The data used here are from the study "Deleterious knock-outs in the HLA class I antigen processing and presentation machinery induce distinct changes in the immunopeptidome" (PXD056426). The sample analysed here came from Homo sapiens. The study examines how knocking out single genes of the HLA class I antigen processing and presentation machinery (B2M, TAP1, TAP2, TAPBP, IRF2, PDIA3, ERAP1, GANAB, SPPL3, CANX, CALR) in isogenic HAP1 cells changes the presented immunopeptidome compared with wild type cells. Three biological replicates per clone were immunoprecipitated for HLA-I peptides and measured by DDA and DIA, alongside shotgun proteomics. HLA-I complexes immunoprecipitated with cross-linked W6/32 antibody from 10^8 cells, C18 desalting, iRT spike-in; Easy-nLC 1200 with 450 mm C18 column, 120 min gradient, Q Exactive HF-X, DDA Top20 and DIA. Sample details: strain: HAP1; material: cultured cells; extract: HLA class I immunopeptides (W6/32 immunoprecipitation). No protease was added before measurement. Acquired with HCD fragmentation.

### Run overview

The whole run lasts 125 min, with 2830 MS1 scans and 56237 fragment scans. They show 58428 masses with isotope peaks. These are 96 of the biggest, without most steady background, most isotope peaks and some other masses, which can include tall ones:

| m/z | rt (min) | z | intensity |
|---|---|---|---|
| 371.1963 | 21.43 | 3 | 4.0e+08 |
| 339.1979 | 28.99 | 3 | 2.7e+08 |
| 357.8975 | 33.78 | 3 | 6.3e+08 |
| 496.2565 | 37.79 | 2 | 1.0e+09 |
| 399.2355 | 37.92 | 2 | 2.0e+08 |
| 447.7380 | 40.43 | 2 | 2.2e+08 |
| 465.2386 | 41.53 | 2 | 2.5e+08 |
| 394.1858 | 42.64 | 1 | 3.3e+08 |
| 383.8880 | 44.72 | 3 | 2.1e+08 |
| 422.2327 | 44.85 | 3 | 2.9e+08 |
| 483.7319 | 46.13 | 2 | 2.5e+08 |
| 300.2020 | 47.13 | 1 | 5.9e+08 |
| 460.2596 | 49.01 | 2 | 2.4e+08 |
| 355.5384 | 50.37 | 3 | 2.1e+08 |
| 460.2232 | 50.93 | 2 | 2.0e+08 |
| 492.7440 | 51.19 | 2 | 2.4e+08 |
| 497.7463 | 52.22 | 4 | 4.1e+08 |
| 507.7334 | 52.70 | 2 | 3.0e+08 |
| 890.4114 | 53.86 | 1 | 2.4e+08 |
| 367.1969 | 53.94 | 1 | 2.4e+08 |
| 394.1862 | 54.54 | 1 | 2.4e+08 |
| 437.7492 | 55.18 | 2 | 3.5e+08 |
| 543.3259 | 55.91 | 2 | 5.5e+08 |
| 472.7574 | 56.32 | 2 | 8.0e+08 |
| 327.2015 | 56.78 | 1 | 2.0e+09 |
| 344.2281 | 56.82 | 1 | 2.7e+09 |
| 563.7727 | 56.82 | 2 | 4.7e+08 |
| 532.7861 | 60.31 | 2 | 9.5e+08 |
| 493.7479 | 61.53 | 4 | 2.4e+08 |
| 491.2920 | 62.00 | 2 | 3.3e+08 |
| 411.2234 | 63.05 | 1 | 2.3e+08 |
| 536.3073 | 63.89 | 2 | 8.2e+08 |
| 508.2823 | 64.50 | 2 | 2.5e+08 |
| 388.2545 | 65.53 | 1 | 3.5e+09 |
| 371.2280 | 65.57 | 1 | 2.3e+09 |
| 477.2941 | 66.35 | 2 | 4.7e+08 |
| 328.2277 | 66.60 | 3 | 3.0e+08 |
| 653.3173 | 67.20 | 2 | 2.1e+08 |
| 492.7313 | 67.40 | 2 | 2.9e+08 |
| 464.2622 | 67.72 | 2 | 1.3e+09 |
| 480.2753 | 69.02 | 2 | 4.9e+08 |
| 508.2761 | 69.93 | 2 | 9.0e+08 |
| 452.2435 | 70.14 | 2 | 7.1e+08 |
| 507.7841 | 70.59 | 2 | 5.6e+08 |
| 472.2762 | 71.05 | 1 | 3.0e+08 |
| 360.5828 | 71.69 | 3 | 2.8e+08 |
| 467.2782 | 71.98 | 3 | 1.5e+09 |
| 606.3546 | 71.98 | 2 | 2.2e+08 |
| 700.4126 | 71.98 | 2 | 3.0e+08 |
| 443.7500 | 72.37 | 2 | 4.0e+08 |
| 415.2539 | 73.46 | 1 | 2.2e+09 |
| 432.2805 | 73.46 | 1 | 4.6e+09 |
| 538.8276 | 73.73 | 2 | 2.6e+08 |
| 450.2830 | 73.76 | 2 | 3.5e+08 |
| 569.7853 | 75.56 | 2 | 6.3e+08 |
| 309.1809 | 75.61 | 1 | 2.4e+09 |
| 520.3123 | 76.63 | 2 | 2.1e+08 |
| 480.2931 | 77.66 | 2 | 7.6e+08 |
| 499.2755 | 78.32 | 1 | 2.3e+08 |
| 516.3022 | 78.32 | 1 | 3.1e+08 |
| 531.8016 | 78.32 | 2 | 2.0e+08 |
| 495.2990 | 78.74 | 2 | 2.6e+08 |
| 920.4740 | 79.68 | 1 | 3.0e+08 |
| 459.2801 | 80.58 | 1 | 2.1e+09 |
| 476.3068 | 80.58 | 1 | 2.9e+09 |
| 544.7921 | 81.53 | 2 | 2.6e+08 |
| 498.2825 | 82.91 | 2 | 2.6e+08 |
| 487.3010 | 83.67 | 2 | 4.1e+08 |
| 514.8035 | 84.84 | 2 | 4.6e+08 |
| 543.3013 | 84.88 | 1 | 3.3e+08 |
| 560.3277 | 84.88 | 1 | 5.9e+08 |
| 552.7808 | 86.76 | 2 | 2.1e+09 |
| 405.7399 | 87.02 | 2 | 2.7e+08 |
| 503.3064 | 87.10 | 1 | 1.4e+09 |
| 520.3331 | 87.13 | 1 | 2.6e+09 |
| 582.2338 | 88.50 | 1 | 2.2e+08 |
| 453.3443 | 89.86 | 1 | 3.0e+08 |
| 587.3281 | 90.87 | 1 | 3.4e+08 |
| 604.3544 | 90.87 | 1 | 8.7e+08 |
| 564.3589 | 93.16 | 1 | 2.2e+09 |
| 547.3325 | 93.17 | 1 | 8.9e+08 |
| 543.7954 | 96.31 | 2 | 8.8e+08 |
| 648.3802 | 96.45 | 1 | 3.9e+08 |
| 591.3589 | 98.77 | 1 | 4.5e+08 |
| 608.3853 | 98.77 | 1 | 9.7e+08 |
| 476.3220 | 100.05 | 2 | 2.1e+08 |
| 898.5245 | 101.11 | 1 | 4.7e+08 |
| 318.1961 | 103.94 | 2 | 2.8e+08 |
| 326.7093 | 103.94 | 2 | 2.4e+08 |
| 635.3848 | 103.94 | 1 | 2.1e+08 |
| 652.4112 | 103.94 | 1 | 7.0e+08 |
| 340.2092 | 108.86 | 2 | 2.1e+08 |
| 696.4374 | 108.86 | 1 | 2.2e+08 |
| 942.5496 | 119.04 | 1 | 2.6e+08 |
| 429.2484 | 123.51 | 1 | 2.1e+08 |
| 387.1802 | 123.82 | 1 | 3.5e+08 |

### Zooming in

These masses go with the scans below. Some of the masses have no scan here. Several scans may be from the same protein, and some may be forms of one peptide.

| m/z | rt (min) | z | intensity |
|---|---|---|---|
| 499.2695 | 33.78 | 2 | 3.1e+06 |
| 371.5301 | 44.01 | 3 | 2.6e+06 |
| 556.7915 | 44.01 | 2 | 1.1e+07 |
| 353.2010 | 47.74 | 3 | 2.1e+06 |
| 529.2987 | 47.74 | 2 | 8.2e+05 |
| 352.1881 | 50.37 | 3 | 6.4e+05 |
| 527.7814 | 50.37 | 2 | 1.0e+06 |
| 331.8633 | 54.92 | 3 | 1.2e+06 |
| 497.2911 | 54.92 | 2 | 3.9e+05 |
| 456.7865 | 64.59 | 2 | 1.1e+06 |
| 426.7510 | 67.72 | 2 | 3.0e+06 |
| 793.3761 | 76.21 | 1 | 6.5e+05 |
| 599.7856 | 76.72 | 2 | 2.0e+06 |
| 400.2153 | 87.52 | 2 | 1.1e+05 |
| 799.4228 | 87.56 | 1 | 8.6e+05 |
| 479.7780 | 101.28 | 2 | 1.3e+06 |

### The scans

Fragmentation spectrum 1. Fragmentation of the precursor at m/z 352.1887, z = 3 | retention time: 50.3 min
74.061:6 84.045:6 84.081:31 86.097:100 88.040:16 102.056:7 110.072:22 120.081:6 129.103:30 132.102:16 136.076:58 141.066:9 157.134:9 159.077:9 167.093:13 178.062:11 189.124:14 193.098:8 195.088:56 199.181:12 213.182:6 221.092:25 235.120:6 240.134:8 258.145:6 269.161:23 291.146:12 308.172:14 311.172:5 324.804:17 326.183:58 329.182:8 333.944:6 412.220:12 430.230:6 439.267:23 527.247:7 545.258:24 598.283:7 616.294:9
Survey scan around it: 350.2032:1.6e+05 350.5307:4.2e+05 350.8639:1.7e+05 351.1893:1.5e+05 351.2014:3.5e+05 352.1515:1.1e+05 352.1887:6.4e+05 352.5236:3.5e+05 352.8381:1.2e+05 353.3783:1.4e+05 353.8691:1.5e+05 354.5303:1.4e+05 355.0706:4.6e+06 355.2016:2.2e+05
Explained peaks:
* 74.061 = Imm-T
* 84.045 = Imm-E-H2O
* 84.081 = Imm-K-NH3
* 86.097 = Imm-L/I
* 88.040 = Imm-D
* 102.056 = Imm-E
* 110.072 = Imm-H
* 132.102 = y1
* 167.093 = int(GH-CO)
* 195.088 = int(GH)
* 240.134 = b2-H2O
* 258.145 = b2
* 269.161 = y2
* 308.172 = y3-H2O
* 311.172 = b3-H2O
* 326.183 = y3
* 329.182 = b3
* 412.220 = b4-H2O
* 430.230 = b4
* 439.267 = y4
* 527.247 = b5-H2O
* 545.258 = b5
* 598.283 = b6-H2O
* 616.294 = b6
Assignment: KEATDAIGHL 99%
Protein: Interleukin enhancer-binding factor 3 (ILF3, Q12906)

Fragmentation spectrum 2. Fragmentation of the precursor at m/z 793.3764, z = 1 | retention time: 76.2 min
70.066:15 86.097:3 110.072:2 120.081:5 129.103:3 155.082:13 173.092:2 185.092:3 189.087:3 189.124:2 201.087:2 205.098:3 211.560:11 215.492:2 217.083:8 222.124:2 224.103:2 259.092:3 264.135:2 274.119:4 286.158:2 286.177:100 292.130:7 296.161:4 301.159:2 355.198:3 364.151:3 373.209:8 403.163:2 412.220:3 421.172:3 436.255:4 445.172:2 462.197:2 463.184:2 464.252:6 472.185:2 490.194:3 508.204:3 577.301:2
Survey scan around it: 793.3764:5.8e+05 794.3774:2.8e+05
Explained peaks:
* 70.066 = Imm-P
* 86.097 = Imm-L/I
* 120.081 = Imm-F
* 155.082 = int(PG)
* 185.092 = int(SP)
* 189.087 = a2
* 189.124 = y2
* 205.098 = int(FG)
* 217.083 = b2
* 274.119 = int(FGS-H2O)
* 286.177 = y3
* 292.130 = int(FGS)
* 355.198 = y4-H2O
* 364.151 = b3
* 373.209 = y4
* 403.163 = b4-H2O
* 412.220 = y5-H2O
* 421.172 = b4
* 490.194 = b5-H2O
* 508.204 = b5
* 577.301 = y6
Assignment: SEFGSPGL 99%
Protein: Microtubule-associated protein 1S (MAP1S, Q66K74)

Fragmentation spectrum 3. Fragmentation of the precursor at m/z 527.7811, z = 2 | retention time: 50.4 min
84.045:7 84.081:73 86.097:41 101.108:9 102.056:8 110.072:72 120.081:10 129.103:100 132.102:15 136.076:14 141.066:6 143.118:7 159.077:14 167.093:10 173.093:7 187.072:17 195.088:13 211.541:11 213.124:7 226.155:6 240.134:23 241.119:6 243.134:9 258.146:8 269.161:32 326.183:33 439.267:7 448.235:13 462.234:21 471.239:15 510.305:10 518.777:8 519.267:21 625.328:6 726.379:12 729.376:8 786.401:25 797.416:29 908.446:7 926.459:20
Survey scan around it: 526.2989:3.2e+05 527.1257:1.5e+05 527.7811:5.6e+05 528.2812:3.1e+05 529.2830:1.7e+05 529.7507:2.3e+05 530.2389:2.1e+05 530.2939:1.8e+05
Same neutral mass as scan 1, at another charge and at about the same time. The peaks in common include that scan's b2, y1, y2, y3 and y4.
Explained peaks:
* 84.045 = Imm-E-H2O
* 84.081 = Imm-K-NH3
* 86.097 = Imm-L/I
* 101.108 = a1
* 102.056 = Imm-E
* 110.072 = Imm-H
* 132.102 = y1
* 159.077 = int(DA-CO)
* 167.093 = int(GH-CO)
* 173.093 = int(AT)
* 187.072 = int(DA)
* 195.088 = int(GH)
* 240.134 = b2-H2O
* 241.119 = b2-NH3
* 258.146 = b2
* 269.161 = y2
* 326.183 = y3
* 439.267 = y4
* 462.234 = b9²⁺
* 510.305 = y5
* 518.777 = precursor-H2O²⁺
* 519.267 = precursor-NH3²⁺
* 625.328 = y6
* 726.379 = y7
* 729.376 = b7
* 786.401 = b8
* 797.416 = y8
* 908.446 = y9-H2O
* 926.459 = y9
Assignment: KEATDAIGHL 99%
Protein: Interleukin enhancer-binding factor 3 (ILF3, Q12906)

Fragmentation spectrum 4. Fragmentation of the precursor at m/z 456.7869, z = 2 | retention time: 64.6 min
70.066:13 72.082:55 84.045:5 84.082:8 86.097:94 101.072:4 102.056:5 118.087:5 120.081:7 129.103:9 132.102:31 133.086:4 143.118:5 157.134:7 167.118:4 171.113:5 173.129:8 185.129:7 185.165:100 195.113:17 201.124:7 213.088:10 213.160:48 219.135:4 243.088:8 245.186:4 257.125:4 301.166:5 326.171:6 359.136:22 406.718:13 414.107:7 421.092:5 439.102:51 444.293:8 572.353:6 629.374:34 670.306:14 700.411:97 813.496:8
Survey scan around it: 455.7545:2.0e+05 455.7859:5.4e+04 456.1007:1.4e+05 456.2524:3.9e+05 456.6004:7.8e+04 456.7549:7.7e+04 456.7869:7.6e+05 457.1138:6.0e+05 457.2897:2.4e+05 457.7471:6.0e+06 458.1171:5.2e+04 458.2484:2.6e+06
Explained peaks:
* 72.082 = Imm-V
* 84.045 = Imm-Q-NH3
* 86.097 = Imm-L/I
* 101.072 = Imm-Q
* 118.087 = y1
* 157.134 = int(LA-CO)
* 185.129 = int(LA)
* 185.165 = a2
* 213.160 = b2
* 257.125 = int(AGQ)
* 444.293 = y4
* 572.353 = y5
* 629.374 = y6
* 700.411 = y7
* 813.496 = y8
Assignment: VLAGQLRGV 99%
Protein: Nicotinate phosphoribosyltransferase (NAPRT, Q6XQN6)

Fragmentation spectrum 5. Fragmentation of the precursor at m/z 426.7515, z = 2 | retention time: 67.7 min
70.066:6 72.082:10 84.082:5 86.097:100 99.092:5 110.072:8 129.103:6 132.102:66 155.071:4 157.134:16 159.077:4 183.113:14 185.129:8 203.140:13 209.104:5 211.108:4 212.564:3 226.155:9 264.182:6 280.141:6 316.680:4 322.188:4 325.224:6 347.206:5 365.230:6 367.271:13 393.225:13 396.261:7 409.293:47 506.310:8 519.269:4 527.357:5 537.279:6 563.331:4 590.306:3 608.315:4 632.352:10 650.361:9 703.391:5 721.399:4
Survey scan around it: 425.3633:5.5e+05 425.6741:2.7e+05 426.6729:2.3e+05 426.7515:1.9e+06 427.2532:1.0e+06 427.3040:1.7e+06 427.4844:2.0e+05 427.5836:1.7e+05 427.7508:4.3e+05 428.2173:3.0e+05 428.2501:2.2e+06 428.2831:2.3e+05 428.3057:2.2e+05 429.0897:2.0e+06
Explained peaks:
* 86.097 = Imm-L/I
* 110.072 = Imm-H
* 132.102 = y1
* 157.134 = a2
* 159.077 = int(SA)
* 185.129 = b2
* 203.140 = y2
* 209.104 = int(AH)
* 280.141 = int(AAH)
* 316.680 = b7-H2O²⁺
* 322.188 = int(AHL)
* 365.230 = a4
* 393.225 = b4
* 506.310 = b5
* 563.331 = b6
* 632.352 = b7-H2O
* 650.361 = b7
* 703.391 = b8-H2O
* 721.399 = b8
Assignment: LAAHLGSAL 60% / HLAAVASAL 40%
More than one sequence is compatible with the scan.
Protein: Heme A synthase COX15 (COX15, Q7KZN9), if the peptide is right

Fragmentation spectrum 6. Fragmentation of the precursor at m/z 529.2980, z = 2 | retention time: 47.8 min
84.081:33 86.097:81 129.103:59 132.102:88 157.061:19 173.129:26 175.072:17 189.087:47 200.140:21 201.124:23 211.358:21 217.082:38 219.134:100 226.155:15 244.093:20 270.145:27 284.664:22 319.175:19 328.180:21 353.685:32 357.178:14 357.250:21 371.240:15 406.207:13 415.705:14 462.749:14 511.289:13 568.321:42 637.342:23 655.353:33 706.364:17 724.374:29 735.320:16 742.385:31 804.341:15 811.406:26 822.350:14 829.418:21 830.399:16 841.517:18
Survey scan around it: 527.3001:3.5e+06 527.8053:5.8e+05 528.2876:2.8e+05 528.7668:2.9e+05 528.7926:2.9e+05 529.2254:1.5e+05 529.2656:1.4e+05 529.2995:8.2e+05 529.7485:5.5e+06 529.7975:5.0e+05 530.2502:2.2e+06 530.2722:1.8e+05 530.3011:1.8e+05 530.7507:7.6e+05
Explained peaks:
* 84.081 = Imm-K-NH3
* 86.097 = Imm-L/I
* 132.102 = y1
* 189.087 = a2
* 217.082 = b2
* 357.178 = int(DQL)
* 357.250 = y3
* 841.517 = y7
Assignment: SEDQLKPKL 85% / something unlisted 15%
Protein: E3 ubiquitin-protein ligase HERC2 (HERC2, O95714)

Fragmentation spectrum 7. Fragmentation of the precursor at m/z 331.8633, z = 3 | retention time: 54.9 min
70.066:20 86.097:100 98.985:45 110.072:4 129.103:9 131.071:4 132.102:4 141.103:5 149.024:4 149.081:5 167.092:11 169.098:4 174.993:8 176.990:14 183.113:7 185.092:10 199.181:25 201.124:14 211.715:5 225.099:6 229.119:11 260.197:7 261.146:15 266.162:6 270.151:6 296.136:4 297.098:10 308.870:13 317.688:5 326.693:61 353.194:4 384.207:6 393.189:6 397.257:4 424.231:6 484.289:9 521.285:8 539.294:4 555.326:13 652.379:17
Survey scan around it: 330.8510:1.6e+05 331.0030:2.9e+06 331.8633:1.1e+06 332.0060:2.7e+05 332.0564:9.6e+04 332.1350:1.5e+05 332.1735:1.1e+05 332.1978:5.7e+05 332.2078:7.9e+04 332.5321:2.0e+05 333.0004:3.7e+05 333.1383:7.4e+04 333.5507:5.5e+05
Explained peaks:
* 70.066 = Imm-P
* 86.097 = Imm-L/I
* 110.072 = Imm-H
* 132.102 = y1
* 141.103 = int(PA-CO)
* 169.098 = int(PA)
* 199.181 = a2
* 201.124 = int(LD-CO)
* 225.099 = int(SH)
* 229.119 = int(LD)
* 260.197 = y2
* 266.162 = int(HK)
* 296.136 = int(ASH)
* 317.688 = y6-H2O²⁺
* 326.693 = y6²⁺
* 353.194 = int(SHK)
* 384.207 = y7²⁺
* 393.189 = int(PASH)
* 397.257 = y3
* 424.231 = int(ASHK)
* 484.289 = y4
* 521.285 = int(PASHK)
* 555.326 = y5
* 652.379 = y6
Assignment: LLDPASHKL 99%
Protein: Microtubule-associated protein 1S (MAP1S, Q66K74)

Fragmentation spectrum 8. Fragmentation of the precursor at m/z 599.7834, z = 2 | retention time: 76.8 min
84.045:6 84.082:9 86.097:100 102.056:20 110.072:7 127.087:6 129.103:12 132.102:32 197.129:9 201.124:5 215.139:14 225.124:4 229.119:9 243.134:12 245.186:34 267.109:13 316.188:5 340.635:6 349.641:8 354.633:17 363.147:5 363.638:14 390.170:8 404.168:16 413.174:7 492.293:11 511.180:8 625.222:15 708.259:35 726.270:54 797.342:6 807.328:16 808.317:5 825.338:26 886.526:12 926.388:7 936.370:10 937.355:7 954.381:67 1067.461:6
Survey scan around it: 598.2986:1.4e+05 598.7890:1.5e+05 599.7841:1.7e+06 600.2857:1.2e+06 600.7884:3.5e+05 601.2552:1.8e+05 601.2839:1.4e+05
Explained peaks:
* 84.045 = Imm-E-H2O
* 86.097 = Imm-L/I
* 102.056 = Imm-E
* 110.072 = Imm-H
* 132.102 = y1
* 201.124 = int(TV)
* 215.139 = int(EL-CO)
* 225.124 = int(EL-H2O)
* 229.119 = int(VE)
* 243.134 = int(EL)
* 245.186 = y2
* 267.109 = b2
* 354.633 = b6-H2O²⁺
* 363.638 = b6²⁺
* 404.168 = b7-H2O²⁺
* 413.174 = b7²⁺
* 511.180 = b4
* 625.222 = b5
* 708.259 = b6-H2O
* 726.270 = b6
* 797.342 = a7
* 807.328 = b7-H2O
* 808.317 = b7-NH3
* 825.338 = b7
* 926.388 = a8
* 936.370 = b8-H2O
* 937.355 = b8-NH3
* 954.381 = b8
* 1067.461 = b9
Assignment: HEEDNTVELL 99%
Protein: N-acetylaspartate synthetase (NAT8L, Q8N9F0)

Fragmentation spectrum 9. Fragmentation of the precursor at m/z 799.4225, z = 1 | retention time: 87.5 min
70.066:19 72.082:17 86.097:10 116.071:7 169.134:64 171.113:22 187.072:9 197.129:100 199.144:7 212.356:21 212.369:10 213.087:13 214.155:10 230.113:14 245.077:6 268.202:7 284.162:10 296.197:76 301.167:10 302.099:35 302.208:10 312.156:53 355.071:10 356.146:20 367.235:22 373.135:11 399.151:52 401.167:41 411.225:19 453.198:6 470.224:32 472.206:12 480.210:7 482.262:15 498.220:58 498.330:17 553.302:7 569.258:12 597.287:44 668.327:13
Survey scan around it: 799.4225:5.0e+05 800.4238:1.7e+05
Explained peaks:
* 70.066 = Imm-P
* 72.082 = Imm-V
* 86.097 = Imm-L/I
* 187.072 = b2
* 296.197 = int(PVV)
* 302.099 = b3
* 302.208 = y3
* 312.156 = int(DPV)
* 367.235 = int(PVVA)
* 399.151 = b4
* 411.225 = int(DPVV)
* 470.224 = a5
* 480.210 = b5-H2O
* 498.220 = b5
* 498.330 = y5
* 597.287 = b6
* 668.327 = b7
Assignment: GEDPVVAL 98%
Protein: E3 ubiquitin-protein ligase HERC2 (HERC2, O95714)

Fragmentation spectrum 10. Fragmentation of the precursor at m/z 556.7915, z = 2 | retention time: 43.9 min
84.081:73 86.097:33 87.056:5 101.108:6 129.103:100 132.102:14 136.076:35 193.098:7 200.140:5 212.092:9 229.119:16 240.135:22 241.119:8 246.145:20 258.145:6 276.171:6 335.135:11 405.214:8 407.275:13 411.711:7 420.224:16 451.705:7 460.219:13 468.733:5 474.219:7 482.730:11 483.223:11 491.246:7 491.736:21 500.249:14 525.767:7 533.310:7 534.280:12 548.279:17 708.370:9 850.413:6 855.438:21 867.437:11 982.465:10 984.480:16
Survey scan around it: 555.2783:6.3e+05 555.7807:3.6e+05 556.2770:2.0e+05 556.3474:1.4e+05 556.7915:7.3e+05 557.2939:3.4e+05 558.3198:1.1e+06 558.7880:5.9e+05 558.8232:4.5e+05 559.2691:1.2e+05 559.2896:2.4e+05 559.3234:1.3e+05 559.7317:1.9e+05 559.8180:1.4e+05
Explained peaks:
* 84.081 = Imm-K-NH3
* 86.097 = Imm-L/I
* 87.056 = Imm-N
* 101.108 = a1
* 132.102 = y1
* 136.076 = Imm-Y
* 229.119 = y2-NH3
* 240.135 = b2-H2O
* 241.119 = b2-NH3
* 246.145 = y2
* 258.145 = b2
* 276.171 = int(FK)
* 335.135 = int(NGY)
* 405.214 = b3
* 482.730 = b8-NH3²⁺
* 491.246 = b8²⁺
* 533.310 = b4
* 548.279 = precursor-NH3²⁺
* 708.370 = y6
* 850.413 = b7-NH3
* 855.438 = y7
* 867.437 = b7
* 984.480 = y8
Assignment: KEFKNGYNL 99%
Protein: Myc-associated zinc finger protein (MAZ, P56270)

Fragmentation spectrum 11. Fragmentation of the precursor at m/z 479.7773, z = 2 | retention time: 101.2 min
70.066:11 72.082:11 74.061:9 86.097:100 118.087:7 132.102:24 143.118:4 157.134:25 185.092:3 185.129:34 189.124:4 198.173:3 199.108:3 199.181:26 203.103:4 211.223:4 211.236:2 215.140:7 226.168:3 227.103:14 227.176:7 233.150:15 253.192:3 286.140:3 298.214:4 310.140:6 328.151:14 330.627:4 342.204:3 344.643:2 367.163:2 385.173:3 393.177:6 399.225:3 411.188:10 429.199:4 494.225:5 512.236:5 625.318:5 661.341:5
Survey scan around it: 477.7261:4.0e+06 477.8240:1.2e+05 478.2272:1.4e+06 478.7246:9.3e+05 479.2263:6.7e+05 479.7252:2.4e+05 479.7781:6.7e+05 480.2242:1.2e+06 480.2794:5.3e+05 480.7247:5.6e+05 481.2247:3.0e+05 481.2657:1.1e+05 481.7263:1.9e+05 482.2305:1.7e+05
Explained peaks:
* 70.066 = Imm-P
* 74.061 = Imm-T
* 86.097 = Imm-L/I
* 132.102 = y1
* 157.134 = a2
* 185.092 = int(TT-H2O)
* 185.129 = b2
* 199.108 = int(PE-CO)
* 199.181 = int(LI-CO)
* 203.103 = int(TT)
* 215.140 = y2-H2O
* 227.103 = int(PE)
* 227.176 = int(LI)
* 233.150 = y2
* 298.214 = b3
* 310.140 = int(PET-H2O)
* 328.151 = int(PET)
* 429.199 = int(PETT)
* 661.341 = y6
Assignment: ALIPETTTL 80% / something unlisted 20%
Protein: Chemokine-like factor (CKLF, Q9UBR5), if the peptide is right

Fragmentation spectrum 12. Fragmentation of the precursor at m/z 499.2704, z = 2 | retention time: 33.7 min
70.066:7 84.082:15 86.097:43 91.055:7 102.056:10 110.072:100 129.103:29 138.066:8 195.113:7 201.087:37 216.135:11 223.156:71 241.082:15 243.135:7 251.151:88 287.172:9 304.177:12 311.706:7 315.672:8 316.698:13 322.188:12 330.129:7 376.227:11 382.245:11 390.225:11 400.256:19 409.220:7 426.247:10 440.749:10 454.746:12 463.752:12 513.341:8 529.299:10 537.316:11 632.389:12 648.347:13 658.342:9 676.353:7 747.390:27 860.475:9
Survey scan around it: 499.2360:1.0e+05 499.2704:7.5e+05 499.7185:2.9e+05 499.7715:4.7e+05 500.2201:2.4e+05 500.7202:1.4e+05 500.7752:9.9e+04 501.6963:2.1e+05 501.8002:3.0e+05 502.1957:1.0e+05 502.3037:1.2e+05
Explained peaks:
* 84.082 = Imm-K-NH3
* 86.097 = Imm-L/I
* 102.056 = Imm-E
* 110.072 = Imm-H
* 201.087 = y2-H2O
* 216.135 = int(SK)
* 223.156 = a2
* 243.135 = int(IE)
* 251.151 = b2
* 287.172 = int(ASK)
* 304.177 = b3-H2O
* 316.698 = b6-H2O²⁺
* 322.188 = b3
* 330.129 = y3-H2O
* 390.225 = b7²⁺
* 400.256 = int(LASK)
* 409.220 = b4
* 454.746 = b8²⁺
* 537.316 = b5
* 632.389 = b6-H2O
* 658.342 = y6-H2O
* 676.353 = y6
* 747.390 = y7
* 860.475 = y8
Assignment: HLASKIEEA 99%
Protein: Cyclin-L2 (CCNL2, Q96S94)

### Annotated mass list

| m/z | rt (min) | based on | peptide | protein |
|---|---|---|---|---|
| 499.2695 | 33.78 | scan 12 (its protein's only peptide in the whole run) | HLASKIEEA | CCNL2 (rests on one peptide) |
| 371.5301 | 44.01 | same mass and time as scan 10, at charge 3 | KEFKNGYNL | MAZ |
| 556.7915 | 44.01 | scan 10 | KEFKNGYNL | MAZ |
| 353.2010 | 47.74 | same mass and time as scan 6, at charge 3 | SEDQLKPKL | HERC2 |
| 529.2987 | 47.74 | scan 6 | SEDQLKPKL | HERC2 |
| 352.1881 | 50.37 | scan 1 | KEATDAIGHL | ILF3 |
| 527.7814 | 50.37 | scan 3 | KEATDAIGHL | ILF3 |
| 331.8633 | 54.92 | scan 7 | LLDPASHKL | MAP1S |
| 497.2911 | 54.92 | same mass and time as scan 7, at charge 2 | LLDPASHKL | MAP1S |
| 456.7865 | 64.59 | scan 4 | VLAGQLRGV | NAPRT |
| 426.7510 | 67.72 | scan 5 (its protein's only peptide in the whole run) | LAAHLGSAL (uncertain) | COX15, if the peptide is right (rests on one peptide) |
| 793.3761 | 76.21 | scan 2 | SEFGSPGL | MAP1S |
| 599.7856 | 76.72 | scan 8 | HEEDNTVELL | NAT8L |
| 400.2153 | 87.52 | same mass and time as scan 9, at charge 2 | GEDPVVAL | HERC2 |
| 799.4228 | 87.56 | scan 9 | GEDPVVAL | HERC2 |
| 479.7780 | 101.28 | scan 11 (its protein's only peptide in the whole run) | ALIPETTTL (uncertain) | CKLF, if the peptide is right (rests on one peptide) |

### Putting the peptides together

- Scans 2 and 7: 2 peptides of Microtubule-associated protein 1S (MAP1S, Q66K74). These scans cover residues 22-29 and 106-114 of its 1059 residues.
- Scans 6 and 9: 2 peptides of E3 ubiquitin-protein ligase HERC2 (HERC2, O95714). These scans cover residues 1254-1261 and 4128-4136 of its 4834 residues.